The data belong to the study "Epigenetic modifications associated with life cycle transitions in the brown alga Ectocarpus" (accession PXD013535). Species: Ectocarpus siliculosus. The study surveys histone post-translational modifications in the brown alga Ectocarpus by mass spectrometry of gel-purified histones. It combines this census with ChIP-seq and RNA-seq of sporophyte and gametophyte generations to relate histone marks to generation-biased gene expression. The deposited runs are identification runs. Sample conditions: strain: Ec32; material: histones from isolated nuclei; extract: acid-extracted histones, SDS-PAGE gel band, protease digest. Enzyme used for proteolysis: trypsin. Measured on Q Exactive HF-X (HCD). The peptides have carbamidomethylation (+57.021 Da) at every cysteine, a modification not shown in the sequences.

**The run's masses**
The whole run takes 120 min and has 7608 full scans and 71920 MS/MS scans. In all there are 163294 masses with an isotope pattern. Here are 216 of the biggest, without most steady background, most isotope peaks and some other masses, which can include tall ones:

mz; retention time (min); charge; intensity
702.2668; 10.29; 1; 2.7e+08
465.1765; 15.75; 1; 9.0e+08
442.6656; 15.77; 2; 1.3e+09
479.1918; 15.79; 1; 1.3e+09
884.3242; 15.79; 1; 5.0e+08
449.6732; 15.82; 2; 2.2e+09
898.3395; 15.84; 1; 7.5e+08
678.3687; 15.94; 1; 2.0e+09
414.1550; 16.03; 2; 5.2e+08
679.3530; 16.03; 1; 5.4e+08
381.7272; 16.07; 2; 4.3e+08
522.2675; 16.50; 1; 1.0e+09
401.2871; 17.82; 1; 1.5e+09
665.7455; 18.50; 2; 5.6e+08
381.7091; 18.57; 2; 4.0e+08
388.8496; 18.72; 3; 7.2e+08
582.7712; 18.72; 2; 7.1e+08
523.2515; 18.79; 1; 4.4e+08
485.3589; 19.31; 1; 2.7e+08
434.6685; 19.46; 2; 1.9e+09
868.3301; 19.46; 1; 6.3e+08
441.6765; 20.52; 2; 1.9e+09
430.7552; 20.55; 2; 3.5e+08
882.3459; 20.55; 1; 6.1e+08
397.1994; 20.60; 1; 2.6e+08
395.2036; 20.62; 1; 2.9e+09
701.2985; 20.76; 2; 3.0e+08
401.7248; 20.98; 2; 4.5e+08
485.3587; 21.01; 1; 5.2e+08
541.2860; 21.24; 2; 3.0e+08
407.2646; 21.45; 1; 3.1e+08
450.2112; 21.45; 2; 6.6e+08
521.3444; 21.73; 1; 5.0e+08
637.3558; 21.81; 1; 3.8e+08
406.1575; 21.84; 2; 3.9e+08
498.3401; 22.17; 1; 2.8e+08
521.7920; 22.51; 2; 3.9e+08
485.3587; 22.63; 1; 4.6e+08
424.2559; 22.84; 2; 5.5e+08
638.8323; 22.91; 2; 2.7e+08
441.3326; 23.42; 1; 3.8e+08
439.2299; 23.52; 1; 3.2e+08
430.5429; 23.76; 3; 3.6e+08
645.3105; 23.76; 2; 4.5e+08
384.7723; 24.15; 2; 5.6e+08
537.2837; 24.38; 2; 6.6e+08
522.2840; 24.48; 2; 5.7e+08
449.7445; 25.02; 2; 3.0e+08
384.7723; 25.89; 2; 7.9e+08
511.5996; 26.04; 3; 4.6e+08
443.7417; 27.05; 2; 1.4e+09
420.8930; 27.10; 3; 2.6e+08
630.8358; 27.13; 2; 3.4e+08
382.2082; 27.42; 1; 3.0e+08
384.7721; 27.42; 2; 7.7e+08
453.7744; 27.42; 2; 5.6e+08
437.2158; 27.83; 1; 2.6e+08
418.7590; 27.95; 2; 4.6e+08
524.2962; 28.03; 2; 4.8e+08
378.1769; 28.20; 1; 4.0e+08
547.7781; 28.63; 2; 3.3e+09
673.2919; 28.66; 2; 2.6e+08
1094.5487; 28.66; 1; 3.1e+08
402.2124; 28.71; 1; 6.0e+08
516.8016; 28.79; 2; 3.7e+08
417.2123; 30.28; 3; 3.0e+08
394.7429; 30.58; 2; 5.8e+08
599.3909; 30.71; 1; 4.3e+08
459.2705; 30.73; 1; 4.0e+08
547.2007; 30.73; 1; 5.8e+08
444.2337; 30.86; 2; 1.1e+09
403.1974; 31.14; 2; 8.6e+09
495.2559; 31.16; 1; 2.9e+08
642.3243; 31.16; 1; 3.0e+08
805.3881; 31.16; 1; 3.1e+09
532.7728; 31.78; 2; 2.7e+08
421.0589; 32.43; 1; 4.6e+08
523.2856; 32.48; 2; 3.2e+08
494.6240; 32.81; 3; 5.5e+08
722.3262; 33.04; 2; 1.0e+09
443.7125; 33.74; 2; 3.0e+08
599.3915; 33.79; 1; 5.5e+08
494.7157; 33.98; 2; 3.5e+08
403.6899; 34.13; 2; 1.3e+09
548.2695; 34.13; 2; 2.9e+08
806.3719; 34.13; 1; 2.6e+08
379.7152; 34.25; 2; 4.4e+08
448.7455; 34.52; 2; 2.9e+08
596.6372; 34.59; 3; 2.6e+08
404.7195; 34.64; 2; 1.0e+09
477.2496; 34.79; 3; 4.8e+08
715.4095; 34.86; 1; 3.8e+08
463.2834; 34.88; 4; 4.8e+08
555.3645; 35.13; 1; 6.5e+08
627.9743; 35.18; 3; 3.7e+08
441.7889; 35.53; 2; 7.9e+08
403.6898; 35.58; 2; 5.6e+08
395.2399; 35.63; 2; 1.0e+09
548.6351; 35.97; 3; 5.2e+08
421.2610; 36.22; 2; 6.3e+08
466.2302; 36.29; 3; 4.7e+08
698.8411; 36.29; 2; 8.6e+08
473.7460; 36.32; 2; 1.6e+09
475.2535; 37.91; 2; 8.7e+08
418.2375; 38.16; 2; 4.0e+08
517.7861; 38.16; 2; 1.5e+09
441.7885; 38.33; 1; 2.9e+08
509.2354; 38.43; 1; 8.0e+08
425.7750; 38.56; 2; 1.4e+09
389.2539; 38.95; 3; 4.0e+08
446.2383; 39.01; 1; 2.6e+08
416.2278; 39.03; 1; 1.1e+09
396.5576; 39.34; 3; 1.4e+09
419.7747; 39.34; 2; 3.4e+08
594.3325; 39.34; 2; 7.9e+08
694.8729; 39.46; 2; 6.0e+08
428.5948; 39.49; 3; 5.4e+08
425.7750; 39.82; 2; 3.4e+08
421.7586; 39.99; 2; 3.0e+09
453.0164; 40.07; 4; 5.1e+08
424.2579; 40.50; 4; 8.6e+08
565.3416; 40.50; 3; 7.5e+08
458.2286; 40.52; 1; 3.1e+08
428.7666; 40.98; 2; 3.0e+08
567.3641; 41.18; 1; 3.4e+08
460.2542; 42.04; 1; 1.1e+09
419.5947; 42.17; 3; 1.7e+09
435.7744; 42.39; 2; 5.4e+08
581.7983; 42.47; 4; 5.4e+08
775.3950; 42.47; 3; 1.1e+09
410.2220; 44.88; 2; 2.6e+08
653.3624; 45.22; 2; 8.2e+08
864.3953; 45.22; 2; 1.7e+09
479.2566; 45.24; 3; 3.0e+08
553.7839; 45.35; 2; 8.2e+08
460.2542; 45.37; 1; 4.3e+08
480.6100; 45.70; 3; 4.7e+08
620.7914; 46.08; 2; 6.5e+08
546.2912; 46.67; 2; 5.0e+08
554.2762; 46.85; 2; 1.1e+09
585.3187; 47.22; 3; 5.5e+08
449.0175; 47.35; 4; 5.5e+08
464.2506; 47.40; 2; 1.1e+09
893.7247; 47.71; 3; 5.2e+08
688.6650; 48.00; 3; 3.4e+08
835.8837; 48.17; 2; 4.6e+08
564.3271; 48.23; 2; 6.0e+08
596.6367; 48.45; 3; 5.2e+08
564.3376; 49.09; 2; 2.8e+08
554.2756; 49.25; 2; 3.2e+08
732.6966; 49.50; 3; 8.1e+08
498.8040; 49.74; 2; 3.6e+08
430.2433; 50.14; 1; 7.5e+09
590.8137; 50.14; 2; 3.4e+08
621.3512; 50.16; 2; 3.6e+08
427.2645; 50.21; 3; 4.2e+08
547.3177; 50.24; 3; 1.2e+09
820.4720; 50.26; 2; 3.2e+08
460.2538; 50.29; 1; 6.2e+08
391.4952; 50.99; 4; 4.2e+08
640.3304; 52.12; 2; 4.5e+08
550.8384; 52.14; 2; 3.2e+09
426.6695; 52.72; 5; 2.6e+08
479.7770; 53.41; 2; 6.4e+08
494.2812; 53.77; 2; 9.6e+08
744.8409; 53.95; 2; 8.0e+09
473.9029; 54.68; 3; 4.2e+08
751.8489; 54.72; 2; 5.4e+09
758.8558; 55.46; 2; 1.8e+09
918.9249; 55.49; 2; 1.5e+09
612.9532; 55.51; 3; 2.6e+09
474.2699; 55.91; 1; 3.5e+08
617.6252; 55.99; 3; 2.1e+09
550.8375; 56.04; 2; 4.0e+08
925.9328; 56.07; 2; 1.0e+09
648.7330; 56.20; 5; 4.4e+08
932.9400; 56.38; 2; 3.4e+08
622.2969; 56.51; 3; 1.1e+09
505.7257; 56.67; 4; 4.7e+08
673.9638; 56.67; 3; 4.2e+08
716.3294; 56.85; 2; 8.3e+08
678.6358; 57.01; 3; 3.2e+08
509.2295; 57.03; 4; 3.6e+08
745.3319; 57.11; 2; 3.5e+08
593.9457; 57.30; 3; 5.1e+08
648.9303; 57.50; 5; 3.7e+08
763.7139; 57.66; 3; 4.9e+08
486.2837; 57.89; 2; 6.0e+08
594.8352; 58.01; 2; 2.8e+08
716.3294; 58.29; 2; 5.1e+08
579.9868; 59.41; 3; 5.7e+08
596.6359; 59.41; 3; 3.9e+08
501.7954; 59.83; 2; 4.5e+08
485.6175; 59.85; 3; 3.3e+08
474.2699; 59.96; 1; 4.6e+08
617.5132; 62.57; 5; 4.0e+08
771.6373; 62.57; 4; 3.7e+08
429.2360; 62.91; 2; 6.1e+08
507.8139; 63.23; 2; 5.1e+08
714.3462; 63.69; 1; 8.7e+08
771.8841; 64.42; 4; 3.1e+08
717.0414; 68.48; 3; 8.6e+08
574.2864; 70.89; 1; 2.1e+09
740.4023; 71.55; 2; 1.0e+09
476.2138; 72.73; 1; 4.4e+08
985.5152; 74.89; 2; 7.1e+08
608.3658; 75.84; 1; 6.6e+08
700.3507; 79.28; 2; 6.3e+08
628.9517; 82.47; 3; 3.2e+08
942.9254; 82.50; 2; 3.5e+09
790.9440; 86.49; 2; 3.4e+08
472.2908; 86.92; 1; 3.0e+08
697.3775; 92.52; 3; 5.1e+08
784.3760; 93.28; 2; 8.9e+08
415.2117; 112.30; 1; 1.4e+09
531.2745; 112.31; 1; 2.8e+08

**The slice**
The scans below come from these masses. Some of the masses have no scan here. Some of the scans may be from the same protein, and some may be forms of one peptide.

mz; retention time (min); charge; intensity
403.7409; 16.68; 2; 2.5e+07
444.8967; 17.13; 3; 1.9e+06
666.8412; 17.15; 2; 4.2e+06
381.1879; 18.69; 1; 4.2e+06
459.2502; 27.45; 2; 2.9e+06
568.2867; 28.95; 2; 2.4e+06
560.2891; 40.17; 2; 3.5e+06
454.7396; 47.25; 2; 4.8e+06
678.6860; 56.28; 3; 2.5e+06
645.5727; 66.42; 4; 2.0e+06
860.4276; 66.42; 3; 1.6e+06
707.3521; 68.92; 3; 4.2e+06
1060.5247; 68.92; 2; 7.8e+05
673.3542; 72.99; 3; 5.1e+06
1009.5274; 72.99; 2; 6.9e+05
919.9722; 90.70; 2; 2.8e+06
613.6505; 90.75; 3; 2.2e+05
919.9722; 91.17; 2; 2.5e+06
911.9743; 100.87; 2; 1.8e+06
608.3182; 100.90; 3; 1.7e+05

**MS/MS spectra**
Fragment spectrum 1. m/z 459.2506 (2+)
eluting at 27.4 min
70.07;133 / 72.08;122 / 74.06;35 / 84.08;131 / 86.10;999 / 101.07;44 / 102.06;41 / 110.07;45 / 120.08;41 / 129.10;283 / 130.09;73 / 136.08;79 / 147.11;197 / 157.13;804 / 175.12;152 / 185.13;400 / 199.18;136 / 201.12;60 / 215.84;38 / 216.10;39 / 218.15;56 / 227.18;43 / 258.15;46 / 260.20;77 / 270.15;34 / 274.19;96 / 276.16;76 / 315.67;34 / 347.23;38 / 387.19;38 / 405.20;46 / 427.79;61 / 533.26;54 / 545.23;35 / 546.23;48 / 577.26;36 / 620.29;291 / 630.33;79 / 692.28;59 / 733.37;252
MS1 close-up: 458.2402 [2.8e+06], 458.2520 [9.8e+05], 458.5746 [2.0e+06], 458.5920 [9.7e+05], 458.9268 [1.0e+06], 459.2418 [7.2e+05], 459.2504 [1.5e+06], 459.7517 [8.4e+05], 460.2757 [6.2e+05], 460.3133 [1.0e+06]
Fragment annotation: 147.11 = y1 +K; 276.16 = y2 +E; 405.20 = y3 +E; 533.26 = y4 +Q; 620.29 = y5 +S; 733.37 = y6 +L; 185.13 = b2 +AL; 129.10 = y1-H2O; 130.09 = y1-NH3; 258.15 = y2-H2O; 387.19 = y3-H2O; 157.13 = a2; 199.18 = LL-CO internal; 201.12 = LS internal; 216.10 = SQ internal; 227.18 = LL internal; 84.08 = imm K-NH3; 86.10 = imm L/I; 101.07 = imm Q; 102.06 = imm E
Candidates: {"ALLSQEEK": "very strong, 99%"}
Source protein: Uncharacterized protein (Esi_0037_0130, D8LLR8)

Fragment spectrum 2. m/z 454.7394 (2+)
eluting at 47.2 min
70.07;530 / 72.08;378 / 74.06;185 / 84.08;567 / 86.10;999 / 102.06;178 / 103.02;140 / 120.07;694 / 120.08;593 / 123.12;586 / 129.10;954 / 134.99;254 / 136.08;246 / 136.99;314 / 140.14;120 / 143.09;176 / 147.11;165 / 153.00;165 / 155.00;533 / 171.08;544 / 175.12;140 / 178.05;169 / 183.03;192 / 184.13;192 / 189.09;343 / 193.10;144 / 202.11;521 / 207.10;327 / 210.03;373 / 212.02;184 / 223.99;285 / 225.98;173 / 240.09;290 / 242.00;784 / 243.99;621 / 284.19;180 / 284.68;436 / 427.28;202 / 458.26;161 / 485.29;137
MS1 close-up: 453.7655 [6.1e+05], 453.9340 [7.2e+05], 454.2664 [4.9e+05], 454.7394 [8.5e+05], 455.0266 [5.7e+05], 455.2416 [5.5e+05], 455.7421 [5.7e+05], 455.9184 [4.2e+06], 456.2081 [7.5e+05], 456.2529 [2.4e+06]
Fragment annotation: 120.07 = y1 +T; 207.10 = y2 +S; 458.26 = b4; 102.06 = y1-H2O; 189.09 = y2-H2O; 70.07 = imm P; 74.06 = imm T; 84.08 = imm K-NH3; 86.10 = imm L/I; 120.08 = imm F
Candidates: {"KIDTPFST": "strong, 90%"}
Source protein: Uncharacterized protein (Esi_0037_0130, D8LLR8)

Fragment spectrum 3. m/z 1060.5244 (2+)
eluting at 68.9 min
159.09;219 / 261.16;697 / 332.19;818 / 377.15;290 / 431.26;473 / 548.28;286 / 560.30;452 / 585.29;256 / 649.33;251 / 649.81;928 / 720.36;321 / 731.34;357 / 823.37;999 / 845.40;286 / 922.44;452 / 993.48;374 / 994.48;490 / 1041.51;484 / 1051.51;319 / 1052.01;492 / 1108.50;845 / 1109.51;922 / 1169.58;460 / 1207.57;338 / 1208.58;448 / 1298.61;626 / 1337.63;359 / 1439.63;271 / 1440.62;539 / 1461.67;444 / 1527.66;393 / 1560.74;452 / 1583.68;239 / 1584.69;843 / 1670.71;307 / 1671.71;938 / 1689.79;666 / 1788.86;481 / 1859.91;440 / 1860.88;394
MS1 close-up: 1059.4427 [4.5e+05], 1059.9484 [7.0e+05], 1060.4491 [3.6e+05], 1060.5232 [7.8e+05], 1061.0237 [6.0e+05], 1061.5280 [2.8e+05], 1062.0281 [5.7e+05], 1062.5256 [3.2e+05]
Fragment annotation: 261.16 = y2 +NK; 332.19 = y3 +A; 431.26 = y4 +V; 560.30 = y5 +E; 1041.51 = b10; 1169.58 = b11 +Q; 585.29 = b11²⁺; 1298.61 = b12 +E; 649.81 = b12²⁺; 1461.67 = b13 +Y; 731.34 = b13²⁺; 1560.74 = b14 +V; 1689.79 = b15 +E; 845.40 = b15²⁺; 1788.86 = b16 +V; 1859.91 = b17 +A; 1051.51 = precursor-H2O²⁺; 1052.01 = precursor-NH3²⁺; 159.09 = imm W
Candidates: {"AAWEAGRDALQEYVEVANK": "strong, 90%"}
Source protein: Uncharacterized protein (Esi_0037_0130, D8LLR8)

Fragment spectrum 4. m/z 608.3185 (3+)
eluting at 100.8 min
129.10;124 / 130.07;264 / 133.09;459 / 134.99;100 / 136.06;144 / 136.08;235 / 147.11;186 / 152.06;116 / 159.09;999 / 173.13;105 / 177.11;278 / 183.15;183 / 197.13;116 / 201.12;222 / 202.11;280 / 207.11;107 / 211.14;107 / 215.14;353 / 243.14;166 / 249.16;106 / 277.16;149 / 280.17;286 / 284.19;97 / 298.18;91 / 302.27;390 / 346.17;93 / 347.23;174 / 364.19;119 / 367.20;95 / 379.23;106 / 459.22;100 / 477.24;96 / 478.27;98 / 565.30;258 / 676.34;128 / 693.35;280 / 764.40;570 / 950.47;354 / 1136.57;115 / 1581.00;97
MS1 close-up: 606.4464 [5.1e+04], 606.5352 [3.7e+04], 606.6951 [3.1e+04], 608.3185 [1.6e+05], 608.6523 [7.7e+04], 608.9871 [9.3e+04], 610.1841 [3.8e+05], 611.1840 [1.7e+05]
Fragment annotation: 147.11 = y1 +K; 347.23 = y3 +SI; 478.27 = y4 +M; 565.30 = y5 +S; 693.35 = y6 +Q; 764.40 = y7 +A; 950.47 = y8 +W; 1136.57 = y10 +SV; 243.14 = b2 +EL; 129.10 = y1-H2O; 676.34 = y6-NH3; 459.22 = b4-H2O; 215.14 = a2; 173.13 = LS-CO internal; 183.15 = PL-CO internal; 201.12 = LS internal; 211.14 = PL internal; 280.17 = SPL-H2O internal; 298.18 = SPL internal; 159.09 = imm W
Candidates: {"ELFSPLSVWAQSMSIK": "very strong, 99%"}
Source protein: Uncharacterized protein (Esi_0037_0130, D8LLR8)

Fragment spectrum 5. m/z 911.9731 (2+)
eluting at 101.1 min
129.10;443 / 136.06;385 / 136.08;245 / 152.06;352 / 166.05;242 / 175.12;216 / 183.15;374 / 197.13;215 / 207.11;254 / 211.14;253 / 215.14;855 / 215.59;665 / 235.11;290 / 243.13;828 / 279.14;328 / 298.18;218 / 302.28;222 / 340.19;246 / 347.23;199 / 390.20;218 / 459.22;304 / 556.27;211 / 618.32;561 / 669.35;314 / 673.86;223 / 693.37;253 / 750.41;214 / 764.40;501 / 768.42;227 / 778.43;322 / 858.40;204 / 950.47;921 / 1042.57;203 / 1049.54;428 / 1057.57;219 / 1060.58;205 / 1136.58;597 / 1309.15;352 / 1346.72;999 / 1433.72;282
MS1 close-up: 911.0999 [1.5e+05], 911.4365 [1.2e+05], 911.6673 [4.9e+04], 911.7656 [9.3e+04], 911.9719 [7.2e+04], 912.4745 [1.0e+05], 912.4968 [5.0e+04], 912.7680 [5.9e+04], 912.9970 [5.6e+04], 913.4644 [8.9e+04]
Same neutral mass as scan 4, in a different charge state and at about the same time. Shared peaks include that scan's b2, y3, y6, y7, y8 and y10.
Fragment annotation: 347.23 = y3 +SIK; 693.37 = y6 +QSM; 764.40 = y7 +A; 950.47 = y8 +W; 1049.54 = y9 +V; 1136.58 = y10 +S; 1346.72 = y12 +PL; 673.86 = y12²⁺; 1433.72 = y13 +S; 243.13 = b2 +EL; 390.20 = b3 +F; 129.10 = y1-H2O; 459.22 = b4-H2O; 556.27 = b5-H2O; 669.35 = b6-H2O; 215.14 = a2; 183.15 = PL-CO internal; 207.11 = FS-CO internal; 211.14 = PL internal; 235.11 = FS internal; 298.18 = SPL internal
Candidates: {"ELFSPLSVWAQSMSIK": "very strong, 99%"}
Source protein: Uncharacterized protein (Esi_0037_0130, D8LLR8)

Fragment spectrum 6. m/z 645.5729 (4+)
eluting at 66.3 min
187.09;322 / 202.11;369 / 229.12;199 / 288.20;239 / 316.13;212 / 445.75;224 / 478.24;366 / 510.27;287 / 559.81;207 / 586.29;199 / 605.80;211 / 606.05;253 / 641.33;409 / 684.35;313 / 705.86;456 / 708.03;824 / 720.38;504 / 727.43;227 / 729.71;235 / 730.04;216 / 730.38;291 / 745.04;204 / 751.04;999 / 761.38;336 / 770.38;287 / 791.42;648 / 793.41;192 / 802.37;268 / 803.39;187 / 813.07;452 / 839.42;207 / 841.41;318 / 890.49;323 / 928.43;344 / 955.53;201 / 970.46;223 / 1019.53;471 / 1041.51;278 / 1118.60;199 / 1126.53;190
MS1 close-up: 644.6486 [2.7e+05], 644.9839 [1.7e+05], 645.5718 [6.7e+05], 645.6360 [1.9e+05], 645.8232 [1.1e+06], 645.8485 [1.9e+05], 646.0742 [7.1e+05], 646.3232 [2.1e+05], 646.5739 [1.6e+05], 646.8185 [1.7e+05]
Relative to scan 3, the neutral mass is about 459.23 Da heavier. The peaks in common include scan 3's b10. Moved by the same mass: scan 3's y2 to 720.38 (y6 here), y3 to 791.42 (y7 here), y4 to 890.49 (y8 here), y5 to 1019.53 (y9 here).
Fragment annotation: 478.24 = y4; 720.38 = y6 +NK; 791.42 = y7 +A; 890.49 = y8 +V; 445.75 = y8²⁺; 1019.53 = y9 +E; 510.27 = y9²⁺; 1118.60 = y10 +V; 559.81 = y10²⁺; 641.33 = y11²⁺ +Y; 705.86 = y12²⁺ +E; 684.35 = y18³⁺; 708.03 = y19³⁺ +A; 751.04 = y20³⁺ +E; 813.07 = y21³⁺ +W; 928.43 = b9; 1041.51 = b10 +L; 955.53 = y9-CH4SO; 761.38 = y13-NH3²⁺; 229.12 = VE internal; 316.13 = WE internal
Candidates: {"AAWEAGRDALQEYVEVANKGM[Oxidation]VR": "very strong, 99%"}
Source protein: Uncharacterized protein (Esi_0037_0130, D8LLR8)

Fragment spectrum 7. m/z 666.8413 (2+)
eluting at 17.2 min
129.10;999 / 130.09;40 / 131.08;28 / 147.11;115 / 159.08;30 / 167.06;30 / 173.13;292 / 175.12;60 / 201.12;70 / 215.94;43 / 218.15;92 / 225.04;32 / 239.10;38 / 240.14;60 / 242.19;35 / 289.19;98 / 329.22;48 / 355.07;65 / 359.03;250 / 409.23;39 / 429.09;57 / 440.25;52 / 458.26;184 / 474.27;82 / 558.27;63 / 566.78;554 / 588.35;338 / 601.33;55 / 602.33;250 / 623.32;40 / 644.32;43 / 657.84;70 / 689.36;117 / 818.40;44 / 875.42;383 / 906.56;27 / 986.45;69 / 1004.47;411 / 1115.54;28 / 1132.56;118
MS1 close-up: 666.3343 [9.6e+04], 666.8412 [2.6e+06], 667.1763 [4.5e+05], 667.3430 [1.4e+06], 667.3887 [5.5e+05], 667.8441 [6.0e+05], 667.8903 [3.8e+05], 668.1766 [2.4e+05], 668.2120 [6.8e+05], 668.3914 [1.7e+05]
Fragment annotation: 147.11 = y1 +K; 218.15 = y2 +A; 289.19 = y3 +A; 474.27 = y5 +GQ; 689.36 = y7 +SQ; 818.40 = y8 +E; 875.42 = y9 +G; 1004.47 = y10 +E; 1132.56 = y11 +K; 566.78 = y11²⁺; 623.32 = y12²⁺ +L; 201.12 = b2 +SL; 329.22 = b3 +K; 458.26 = b4 +E; 644.32 = b6 +GE; 1115.54 = b11; 558.27 = b11²⁺; 129.10 = y1-H2O; 130.09 = y1-NH3; 986.45 = y10-H2O; 440.25 = b4-H2O; 173.13 = a2; 657.84 = precursor-H2O²⁺; 242.19 = LK internal
Candidates: {"SLKEGESQGQAAK": "very strong, 99%"}
Source protein: Uncharacterized protein (Esi_0037_0130, D8LLR8)

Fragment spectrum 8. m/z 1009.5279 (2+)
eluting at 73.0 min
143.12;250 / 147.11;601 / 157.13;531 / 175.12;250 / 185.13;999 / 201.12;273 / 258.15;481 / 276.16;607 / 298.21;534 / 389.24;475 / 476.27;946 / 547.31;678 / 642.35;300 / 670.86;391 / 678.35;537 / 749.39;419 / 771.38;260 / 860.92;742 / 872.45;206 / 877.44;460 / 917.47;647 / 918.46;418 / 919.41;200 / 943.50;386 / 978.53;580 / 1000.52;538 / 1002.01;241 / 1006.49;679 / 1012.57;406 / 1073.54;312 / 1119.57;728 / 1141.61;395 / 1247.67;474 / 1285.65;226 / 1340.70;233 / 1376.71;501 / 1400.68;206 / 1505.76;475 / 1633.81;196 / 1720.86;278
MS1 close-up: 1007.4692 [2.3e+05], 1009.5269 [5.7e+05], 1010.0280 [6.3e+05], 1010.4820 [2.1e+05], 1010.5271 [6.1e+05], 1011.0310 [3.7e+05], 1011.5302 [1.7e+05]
Compared with scan 1, this peptide measures about 1100.55 Da heavier. The peaks in common include scan 1's b2, y1 and y2. Shifted by that mass: scan 1's y3 to 1505.76 (y13 here), y4 to 1633.81 (y14 here).
Fragment annotation: 147.11 = y1 +K; 276.16 = y2 +E; 389.24 = y3 +L; 476.27 = y4 +S; 547.31 = y5 +A; 678.35 = y6 +M; 749.39 = y7 +A; 877.44 = y8 +Q; 1006.49 = y9 +E; 1119.57 = y10 +L; 1247.67 = y11 +K; 1376.71 = y12 +E; 1505.76 = y13 +E; 1633.81 = y14 +Q; 860.92 = y15²⁺ +S; 917.47 = y16²⁺ +L; 185.13 = b2 +AL; 298.21 = b3 +L; 642.35 = b6 +SQE; 771.38 = b7 +E; 1012.57 = b9 +KL; 1141.61 = b10 +E; 1340.70 = b12 +QA; 670.86 = b12²⁺; 258.15 = y2-H2O; 157.13 = a2; 1000.52 = precursor-H2O²⁺; 201.12 = LS internal
Candidates: {"ALLSQEEKLEQAMASLEK": "very strong, 99%"}
Source protein: Uncharacterized protein (Esi_0037_0130, D8LLR8)

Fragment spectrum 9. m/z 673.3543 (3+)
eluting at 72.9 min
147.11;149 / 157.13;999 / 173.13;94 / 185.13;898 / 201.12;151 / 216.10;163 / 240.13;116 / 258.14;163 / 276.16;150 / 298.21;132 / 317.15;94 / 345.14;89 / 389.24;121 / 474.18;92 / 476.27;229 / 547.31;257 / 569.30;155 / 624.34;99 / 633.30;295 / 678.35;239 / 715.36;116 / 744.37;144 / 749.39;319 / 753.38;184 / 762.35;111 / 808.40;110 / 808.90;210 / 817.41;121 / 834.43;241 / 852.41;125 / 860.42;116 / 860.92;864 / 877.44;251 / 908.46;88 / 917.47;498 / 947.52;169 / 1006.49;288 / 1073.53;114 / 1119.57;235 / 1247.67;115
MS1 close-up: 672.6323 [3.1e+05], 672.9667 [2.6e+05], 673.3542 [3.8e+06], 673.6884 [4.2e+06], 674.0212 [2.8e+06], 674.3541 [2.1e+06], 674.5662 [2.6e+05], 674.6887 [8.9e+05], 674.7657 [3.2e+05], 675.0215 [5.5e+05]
Same neutral mass as scan 8, at another charge and at about the same time. The peaks in common include scan 8's y6, y7, y8, y9, y10, y11, y15²⁺ and y16²⁺.
Fragment annotation: 147.11 = y1 +K; 276.16 = y2 +E; 389.24 = y3 +L; 476.27 = y4 +S; 547.31 = y5 +A; 678.35 = y6 +M; 749.39 = y7 +A; 877.44 = y8 +Q; 1006.49 = y9 +E; 1119.57 = y10 +L; 1247.67 = y11 +K; 624.34 = y11²⁺; 753.38 = y13²⁺ +EE; 817.41 = y14²⁺ +Q; 860.92 = y15²⁺ +S; 917.47 = y16²⁺ +L; 185.13 = b2 +AL; 298.21 = b3 +L; 258.14 = y2-H2O; 860.42 = y8-NH3; 744.37 = y13-H2O²⁺; 808.40 = y14-H2O²⁺; 808.90 = y14-NH3²⁺; 852.41 = y15-NH3²⁺; 908.46 = y16-H2O²⁺; 157.13 = a2; 173.13 = LS-CO internal; 201.12 = LS internal; 216.10 = SQ internal; 345.14 = SQE internal; 474.18 = SQEE internal
Candidates: {"ALLSQEEKLEQAMASLEK": "very strong, 99%"}
Source protein: Uncharacterized protein (Esi_0037_0130, D8LLR8)

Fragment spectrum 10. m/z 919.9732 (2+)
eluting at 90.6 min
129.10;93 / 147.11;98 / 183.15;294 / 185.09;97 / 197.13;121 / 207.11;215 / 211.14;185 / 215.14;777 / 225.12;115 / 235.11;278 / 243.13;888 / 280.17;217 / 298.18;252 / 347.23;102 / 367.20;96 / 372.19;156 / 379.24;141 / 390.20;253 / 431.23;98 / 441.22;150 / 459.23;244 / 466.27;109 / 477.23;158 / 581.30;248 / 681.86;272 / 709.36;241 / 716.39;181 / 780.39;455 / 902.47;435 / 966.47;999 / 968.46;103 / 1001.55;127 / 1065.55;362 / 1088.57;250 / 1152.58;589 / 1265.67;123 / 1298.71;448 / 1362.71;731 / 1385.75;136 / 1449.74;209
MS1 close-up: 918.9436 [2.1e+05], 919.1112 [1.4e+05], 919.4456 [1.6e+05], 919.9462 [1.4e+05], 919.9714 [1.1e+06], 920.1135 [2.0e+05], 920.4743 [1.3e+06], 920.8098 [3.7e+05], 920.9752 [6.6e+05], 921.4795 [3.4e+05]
Relative to scan 4, the neutral mass is about 16.00 Da heavier. Shared peaks include that scan's b2, y1 and y3. Shifted by that mass: that scan's y5 to 581.30, y6 to 709.36, y7 to 780.39, y8 to 966.47, y10 to 1152.58.
Fragment annotation: 147.11 = y1 +K; 347.23 = y3 +SI; 581.30 = y5 +SM[Oxidation]; 709.36 = y6 +Q; 780.39 = y7 +A; 966.47 = y8 +W; 1065.55 = y9 +V; 1152.58 = y10 +S; 1265.67 = y11 +L; 1362.71 = y12 +P; 681.86 = y12²⁺; 1449.74 = y13 +S; 243.13 = b2 +EL; 390.20 = b3 +F; 477.23 = b4 +S; 129.10 = y1-H2O; 716.39 = y7-CH4SO; 902.47 = y8-CH4SO; 1001.55 = y9-CH4SO; 1088.57 = y10-CH4SO; 1298.71 = y12-CH4SO; 1385.75 = y13-CH4SO; 225.12 = b2-H2O; 372.19 = b3-H2O; 459.23 = b4-H2O; 215.14 = a2; 183.15 = PL-CO internal; 185.09 = SP internal; 207.11 = FS-CO internal; 211.14 = PL internal; 235.11 = FS internal; 280.17 = SPL-H2O internal; 298.18 = SPL internal
Candidates: {"ELFSPLSVWAQSM[Oxidation]SIK": "very strong, 99%"}
Source protein: Uncharacterized protein (Esi_0037_0130, D8LLR8)

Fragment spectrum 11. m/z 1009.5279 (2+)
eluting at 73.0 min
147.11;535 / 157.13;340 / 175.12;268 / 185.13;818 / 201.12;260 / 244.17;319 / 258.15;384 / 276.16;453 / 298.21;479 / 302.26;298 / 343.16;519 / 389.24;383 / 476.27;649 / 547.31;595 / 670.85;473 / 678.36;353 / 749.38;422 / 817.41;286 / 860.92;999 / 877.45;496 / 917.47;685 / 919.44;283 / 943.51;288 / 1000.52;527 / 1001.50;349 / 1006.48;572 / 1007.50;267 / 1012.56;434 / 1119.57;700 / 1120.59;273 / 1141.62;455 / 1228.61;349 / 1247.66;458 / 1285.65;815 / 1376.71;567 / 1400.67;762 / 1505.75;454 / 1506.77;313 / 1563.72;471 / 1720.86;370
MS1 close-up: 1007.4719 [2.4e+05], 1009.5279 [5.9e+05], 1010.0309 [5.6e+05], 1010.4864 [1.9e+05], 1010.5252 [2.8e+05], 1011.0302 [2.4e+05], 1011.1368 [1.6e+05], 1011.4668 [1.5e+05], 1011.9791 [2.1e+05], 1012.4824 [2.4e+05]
The same precursor as scan 8 and at about the same time. The peaks in common include scan 8's y8, y9, y10, y11, y12, y13, y15²⁺ and y16²⁺.
Fragment annotation: 147.11 = y1 +K; 276.16 = y2 +E; 389.24 = y3 +L; 476.27 = y4 +S; 547.31 = y5 +A; 678.36 = y6 +M; 749.38 = y7 +A; 877.45 = y8 +Q; 1006.48 = y9 +E; 1119.57 = y10 +L; 1247.66 = y11 +K; 1376.71 = y12 +E; 1505.75 = y13 +E; 817.41 = y14²⁺ +Q; 1720.86 = y15 +S; 860.92 = y15²⁺; 917.47 = y16²⁺ +L; 185.13 = b2 +AL; 298.21 = b3 +L; 1012.56 = b9; 1141.62 = b10 +E; 670.85 = b12²⁺ +QA; 258.15 = y2-H2O; 157.13 = a2; 1000.52 = precursor-H2O²⁺; 201.12 = LS internal
Candidates: {"ALLSQEEKLEQAMASLEK": "very strong, 99%"}
Source protein: Uncharacterized protein (Esi_0037_0130, D8LLR8)

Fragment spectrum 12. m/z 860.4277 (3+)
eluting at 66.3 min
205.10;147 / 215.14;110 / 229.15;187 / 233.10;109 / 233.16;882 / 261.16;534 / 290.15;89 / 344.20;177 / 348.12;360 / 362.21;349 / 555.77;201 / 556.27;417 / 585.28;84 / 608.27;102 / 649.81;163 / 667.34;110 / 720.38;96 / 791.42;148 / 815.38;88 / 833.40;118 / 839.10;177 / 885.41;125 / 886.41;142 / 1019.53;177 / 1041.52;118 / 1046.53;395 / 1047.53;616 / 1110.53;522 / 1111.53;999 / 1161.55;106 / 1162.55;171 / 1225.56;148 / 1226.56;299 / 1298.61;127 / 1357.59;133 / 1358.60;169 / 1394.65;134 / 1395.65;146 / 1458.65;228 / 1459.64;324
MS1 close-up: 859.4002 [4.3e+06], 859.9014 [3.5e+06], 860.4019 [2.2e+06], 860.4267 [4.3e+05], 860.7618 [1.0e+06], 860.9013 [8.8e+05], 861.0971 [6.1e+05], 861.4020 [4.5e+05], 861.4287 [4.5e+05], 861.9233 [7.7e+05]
The same neutral mass as scan 6, in a different charge state and at about the same time. Recurring here: that scan's b10, y6, y7 and y9.
Fragment annotation: 720.38 = y6; 791.42 = y7 +A; 1019.53 = y9 +EV; 1041.52 = b10; 585.28 = b11²⁺ +Q; 1298.61 = b12 +E; 649.81 = b12²⁺; 886.41 = b16-NH3²⁺; 839.10 = precursor-CH4SO³⁺
Candidates: {"AAWEAGRDALQEYVEVANKGM[Oxidation]VR": "strong, 90%"}
Source protein: Uncharacterized protein (Esi_0037_0130, D8LLR8)
Probable second peptide in the scan: FITMDPQAM[Oxidation]YTIDR (2+, m/z 859.40): 261.16 = b2; 290.15 = y2; 362.21 = b3; 608.27 = b5; 667.34 = y5; 885.41 = y7; 1110.53 = y9; 1225.56 = y10

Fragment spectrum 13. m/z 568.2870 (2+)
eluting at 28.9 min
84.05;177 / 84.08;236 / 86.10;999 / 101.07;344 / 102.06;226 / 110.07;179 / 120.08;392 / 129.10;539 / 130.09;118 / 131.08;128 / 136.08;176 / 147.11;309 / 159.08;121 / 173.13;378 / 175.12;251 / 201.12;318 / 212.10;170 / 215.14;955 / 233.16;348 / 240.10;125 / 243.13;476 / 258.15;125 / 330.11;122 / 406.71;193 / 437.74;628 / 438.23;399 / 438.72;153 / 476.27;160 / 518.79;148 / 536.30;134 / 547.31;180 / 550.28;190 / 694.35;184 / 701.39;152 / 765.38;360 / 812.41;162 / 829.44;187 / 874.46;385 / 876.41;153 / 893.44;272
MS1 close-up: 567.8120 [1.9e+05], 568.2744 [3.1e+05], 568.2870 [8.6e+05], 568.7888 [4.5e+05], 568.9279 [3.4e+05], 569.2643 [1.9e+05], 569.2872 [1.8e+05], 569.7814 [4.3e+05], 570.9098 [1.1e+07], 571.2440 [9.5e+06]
Relative to scan 9, this peptide measures about 882.48 Da lighter. Shared peaks include that scan's y1, y4 and y5.
Fragment annotation: 147.11 = y1 +K; 476.27 = y4 +SLE; 547.31 = y5 +A; 694.35 = y6 +M[Oxidation]; 765.38 = y7 +A; 893.44 = y8 +Q; 243.13 = b2 +LE; 129.10 = y1-H2O; 130.09 = y1-NH3; 258.15 = y2-H2O; 701.39 = y7-CH4SO; 829.44 = y8-CH4SO; 876.41 = y8-NH3; 215.14 = a2; 84.05 = imm E-H2O; 84.08 = imm K-NH3; 86.10 = imm L/I; 101.07 = imm Q; 102.06 = imm E
Candidates: {"LEQAM[Oxidation]ASLEK": "very strong, 99%"}
Source protein: Uncharacterized protein (Esi_0037_0130, D8LLR8)

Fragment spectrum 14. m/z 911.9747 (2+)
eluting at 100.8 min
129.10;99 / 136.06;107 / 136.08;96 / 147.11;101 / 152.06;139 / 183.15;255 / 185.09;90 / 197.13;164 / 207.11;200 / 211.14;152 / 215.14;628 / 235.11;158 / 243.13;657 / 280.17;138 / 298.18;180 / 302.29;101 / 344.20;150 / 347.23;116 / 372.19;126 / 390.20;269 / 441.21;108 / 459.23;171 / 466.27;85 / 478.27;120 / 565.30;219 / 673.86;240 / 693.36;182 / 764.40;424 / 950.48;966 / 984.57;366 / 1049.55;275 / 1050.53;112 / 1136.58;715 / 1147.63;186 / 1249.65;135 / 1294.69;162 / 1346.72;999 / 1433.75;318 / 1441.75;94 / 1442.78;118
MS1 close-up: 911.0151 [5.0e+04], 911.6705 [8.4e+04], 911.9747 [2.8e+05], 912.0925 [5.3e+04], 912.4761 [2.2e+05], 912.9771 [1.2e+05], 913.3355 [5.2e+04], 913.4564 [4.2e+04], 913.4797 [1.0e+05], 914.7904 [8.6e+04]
The same neutral mass as scan 4, at another charge and at about the same time. Shared peaks include that scan's y1, y3, y4, y5, y6, y7, y8 and y10.
Fragment annotation: 147.11 = y1 +K; 347.23 = y3 +SI; 478.27 = y4 +M; 565.30 = y5 +S; 693.36 = y6 +Q; 764.40 = y7 +A; 950.48 = y8 +W; 1049.55 = y9 +V; 1136.58 = y10 +S; 1249.65 = y11 +L; 1346.72 = y12 +P; 673.86 = y12²⁺; 1433.75 = y13 +S; 243.13 = b2 +EL; 390.20 = b3 +F; 129.10 = y1-H2O; 372.19 = b3-H2O; 459.23 = b4-H2O; 215.14 = a2; 183.15 = PL-CO internal; 185.09 = SP internal; 207.11 = FS-CO internal; 211.14 = PL internal; 235.11 = FS internal; 280.17 = SPL-H2O internal; 298.18 = SPL internal
Candidates: {"ELFSPLSVWAQSMSIK": "very strong, 99%"}
Source protein: Uncharacterized protein (Esi_0037_0130, D8LLR8)

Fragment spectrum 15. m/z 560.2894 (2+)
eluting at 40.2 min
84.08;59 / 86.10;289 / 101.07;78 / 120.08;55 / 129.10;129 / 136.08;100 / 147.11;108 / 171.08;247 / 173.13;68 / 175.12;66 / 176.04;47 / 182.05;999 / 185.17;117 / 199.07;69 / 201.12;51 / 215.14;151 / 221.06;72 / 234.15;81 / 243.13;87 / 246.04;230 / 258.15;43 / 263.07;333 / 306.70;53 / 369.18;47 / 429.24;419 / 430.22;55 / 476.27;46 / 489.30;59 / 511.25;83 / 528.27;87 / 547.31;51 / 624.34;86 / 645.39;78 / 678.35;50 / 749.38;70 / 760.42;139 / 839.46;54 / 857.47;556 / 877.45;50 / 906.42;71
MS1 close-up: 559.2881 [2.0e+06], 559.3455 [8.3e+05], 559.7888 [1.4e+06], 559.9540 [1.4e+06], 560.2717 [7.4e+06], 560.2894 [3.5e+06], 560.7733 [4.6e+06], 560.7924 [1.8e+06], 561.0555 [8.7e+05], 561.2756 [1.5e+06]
Relative to scan 13, this peptide measures about 16.00 Da lighter. The peaks in common include scan 13's b2, y1, y4 and y5. Moved by the same mass: that scan's y6 to 678.35, y7 to 749.38, y8 to 877.45.
Fragment annotation: 147.11 = y1 +K; 476.27 = y4 +SLE; 547.31 = y5 +A; 678.35 = y6 +M; 749.38 = y7 +A; 877.45 = y8 +Q; 243.13 = b2 +LE; 129.10 = y1-H2O; 258.15 = y2-H2O; 430.22 = y8-H2O²⁺; 215.14 = a2; 84.08 = imm K-NH3; 86.10 = imm L/I; 101.07 = imm Q
Candidates: {"LEQAMASLEK": "very strong, 99%"}
Source protein: Uncharacterized protein (Esi_0037_0130, D8LLR8)

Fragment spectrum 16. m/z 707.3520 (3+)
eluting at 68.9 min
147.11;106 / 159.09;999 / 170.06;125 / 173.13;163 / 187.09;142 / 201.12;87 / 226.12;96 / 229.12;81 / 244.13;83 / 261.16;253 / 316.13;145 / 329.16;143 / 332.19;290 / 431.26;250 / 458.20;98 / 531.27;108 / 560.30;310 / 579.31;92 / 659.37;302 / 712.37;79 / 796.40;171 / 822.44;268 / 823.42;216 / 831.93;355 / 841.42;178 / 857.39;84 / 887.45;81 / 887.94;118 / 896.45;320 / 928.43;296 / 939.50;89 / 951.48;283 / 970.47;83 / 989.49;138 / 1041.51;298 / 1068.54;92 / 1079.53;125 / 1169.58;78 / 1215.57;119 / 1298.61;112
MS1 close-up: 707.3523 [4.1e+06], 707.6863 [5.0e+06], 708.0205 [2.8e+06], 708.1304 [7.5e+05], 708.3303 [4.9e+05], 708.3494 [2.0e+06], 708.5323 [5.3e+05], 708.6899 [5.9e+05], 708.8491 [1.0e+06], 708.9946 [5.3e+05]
Same neutral mass as scan 3, at another charge and at about the same time. Recurring here: scan 3's b10, b11, b12, y2, y3, y4 and y5.
Fragment annotation: 147.11 = y1 +K; 261.16 = y2 +N; 332.19 = y3 +A; 431.26 = y4 +V; 560.30 = y5 +E; 659.37 = y6 +V; 822.44 = y7 +Y; 951.48 = y8 +E; 1079.53 = y9 +Q; 796.40 = y14²⁺; 831.93 = y15²⁺ +A; 896.45 = y16²⁺ +E; 989.49 = y17²⁺ +W; 329.16 = b3 +AAW; 458.20 = b4 +E; 857.39 = b8; 928.43 = b9 +A; 1041.51 = b10 +L; 1169.58 = b11 +Q; 1298.61 = b12 +E; 244.13 = y2-NH3; 531.27 = y9-H2O²⁺; 887.45 = y16-H2O²⁺; 887.94 = y16-NH3²⁺; 229.12 = VE internal; 316.13 = WE internal; 159.09 = imm W
Candidates: {"AAWEAGRDALQEYVEVANK": "very strong, 99%"}
Source protein: Uncharacterized protein (Esi_0037_0130, D8LLR8)
Probable second peptide in the scan: TVM[Oxidation]ENFVAFVDK (2+, m/z 708.35): 201.12 = b2; 579.31 = y5; 939.50 = y8; 1068.54 = y9; 1215.57 = y10

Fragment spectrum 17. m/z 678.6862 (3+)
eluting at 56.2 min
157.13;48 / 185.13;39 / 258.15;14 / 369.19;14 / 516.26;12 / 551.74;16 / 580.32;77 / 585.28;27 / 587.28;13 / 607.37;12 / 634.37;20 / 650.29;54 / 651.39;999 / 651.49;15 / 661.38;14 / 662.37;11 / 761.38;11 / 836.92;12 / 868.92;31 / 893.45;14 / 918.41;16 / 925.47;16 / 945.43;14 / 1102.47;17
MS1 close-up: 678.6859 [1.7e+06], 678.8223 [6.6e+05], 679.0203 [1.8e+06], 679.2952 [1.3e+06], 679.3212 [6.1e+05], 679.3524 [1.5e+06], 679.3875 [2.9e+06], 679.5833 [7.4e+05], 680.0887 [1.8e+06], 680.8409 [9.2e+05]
Against scan 8, the neutral mass is about 16.00 Da heavier. Shared peaks include that scan's b2. Shifted by that mass, divided by the ion's charge: scan 8's y15²⁺ to 868.92, y16²⁺ to 925.47.
Fragment annotation: 761.38 = y13²⁺; 868.92 = y15²⁺ +SQ; 925.47 = y16²⁺ +L; 185.13 = b2 +AL; 836.92 = y15-CH4SO²⁺; 157.13 = a2
Candidates: {"ALLSQEEKLEQAM[Oxidation]ASLEK": "weak, 60%"}
Source protein: Uncharacterized protein (Esi_0037_0130, D8LLR8), if the peptide is right

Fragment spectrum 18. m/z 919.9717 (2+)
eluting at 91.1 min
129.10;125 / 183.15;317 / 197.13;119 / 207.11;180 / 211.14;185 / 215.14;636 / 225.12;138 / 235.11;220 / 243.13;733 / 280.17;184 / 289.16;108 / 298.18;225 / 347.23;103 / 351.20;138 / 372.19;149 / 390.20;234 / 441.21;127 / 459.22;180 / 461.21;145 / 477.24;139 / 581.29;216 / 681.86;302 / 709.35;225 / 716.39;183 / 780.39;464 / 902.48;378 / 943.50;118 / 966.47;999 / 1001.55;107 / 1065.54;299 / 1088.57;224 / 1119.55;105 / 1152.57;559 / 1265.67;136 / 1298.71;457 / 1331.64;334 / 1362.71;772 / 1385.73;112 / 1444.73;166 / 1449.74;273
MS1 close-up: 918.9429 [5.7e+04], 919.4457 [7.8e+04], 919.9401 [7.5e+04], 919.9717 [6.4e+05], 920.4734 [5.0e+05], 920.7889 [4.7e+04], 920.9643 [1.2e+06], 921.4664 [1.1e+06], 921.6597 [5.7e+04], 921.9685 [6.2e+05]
Same precursor as scan 10 and at about the same time. Shared peaks include scan 10's y7, y8, y9, y10, y11, y12, y12²⁺ and y13.
Fragment annotation: 347.23 = y3 +SIK; 581.29 = y5 +SM[Oxidation]; 709.35 = y6 +Q; 780.39 = y7 +A; 966.47 = y8 +W; 1065.54 = y9 +V; 1152.57 = y10 +S; 1265.67 = y11 +L; 1362.71 = y12 +P; 681.86 = y12²⁺; 1449.74 = y13 +S; 243.13 = b2 +EL; 390.20 = b3 +F; 477.24 = b4 +S; 129.10 = y1-H2O; 716.39 = y7-CH4SO; 902.48 = y8-CH4SO; 1001.55 = y9-CH4SO; 1088.57 = y10-CH4SO; 1298.71 = y12-CH4SO; 225.12 = b2-H2O; 372.19 = b3-H2O; 459.22 = b4-H2O; 215.14 = a2; 183.15 = PL-CO internal; 207.11 = FS-CO internal; 211.14 = PL internal; 235.11 = FS internal; 280.17 = SPL-H2O internal; 298.18 = SPL internal
Candidates: {"ELFSPLSVWAQSM[Oxidation]SIK": "very strong, 99%"}
Source protein: Uncharacterized protein (Esi_0037_0130, D8LLR8)
Probable second peptide in the scan: EGPIICEVQQLLGDNR (2+, m/z 920.97): 289.16 = y2; 461.21 = y4; 943.50 = y8; 1331.64 = y11; 1444.73 = y12

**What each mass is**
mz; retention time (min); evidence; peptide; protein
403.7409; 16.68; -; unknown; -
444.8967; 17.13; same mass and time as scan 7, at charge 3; SLKEGESQGQAAK; Uncharacterized protein (D8LLR8)
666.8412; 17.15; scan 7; SLKEGESQGQAAK; Uncharacterized protein (D8LLR8)
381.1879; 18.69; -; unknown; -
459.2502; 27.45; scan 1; ALLSQEEK; Uncharacterized protein (D8LLR8)
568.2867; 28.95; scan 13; LEQAM[Oxidation]ASLEK; Uncharacterized protein (D8LLR8)
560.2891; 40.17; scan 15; LEQAMASLEK; Uncharacterized protein (D8LLR8)
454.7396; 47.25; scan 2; KIDTPFST; Uncharacterized protein (D8LLR8)
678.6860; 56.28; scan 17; ALLSQEEKLEQAM[Oxidation]ASLEK (uncertain); Uncharacterized protein (D8LLR8), if the peptide is right
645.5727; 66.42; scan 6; AAWEAGRDALQEYVEVANKGM[Oxidation]VR; Uncharacterized protein (D8LLR8)
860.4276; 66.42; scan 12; AAWEAGRDALQEYVEVANKGM[Oxidation]VR; Uncharacterized protein (D8LLR8)
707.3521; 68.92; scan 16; AAWEAGRDALQEYVEVANK; Uncharacterized protein (D8LLR8)
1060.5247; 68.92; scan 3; AAWEAGRDALQEYVEVANK; Uncharacterized protein (D8LLR8)
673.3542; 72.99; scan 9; ALLSQEEKLEQAMASLEK; Uncharacterized protein (D8LLR8)
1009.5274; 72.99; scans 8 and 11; ALLSQEEKLEQAMASLEK; Uncharacterized protein (D8LLR8)
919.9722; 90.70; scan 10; ELFSPLSVWAQSM[Oxidation]SIK; Uncharacterized protein (D8LLR8)
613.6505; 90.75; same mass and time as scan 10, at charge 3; ELFSPLSVWAQSM[Oxidation]SIK; Uncharacterized protein (D8LLR8)
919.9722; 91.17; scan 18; ELFSPLSVWAQSM[Oxidation]SIK; Uncharacterized protein (D8LLR8)
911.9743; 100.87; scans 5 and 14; ELFSPLSVWAQSMSIK; Uncharacterized protein (D8LLR8)
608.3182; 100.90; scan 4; ELFSPLSVWAQSMSIK; Uncharacterized protein (D8LLR8)

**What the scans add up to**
- Scans 1, 2, 3, 4, 5, 6, 7, 8, 9, 10, 11, 12, 13, 14, 15, 16 and 18: 8 peptides of Uncharacterized protein (Esi_0037_0130, D8LLR8). These scans cover residues 50-65, 73-90, 96-131 and 135-142 of its 142 residues. Scan 17 may belong here too.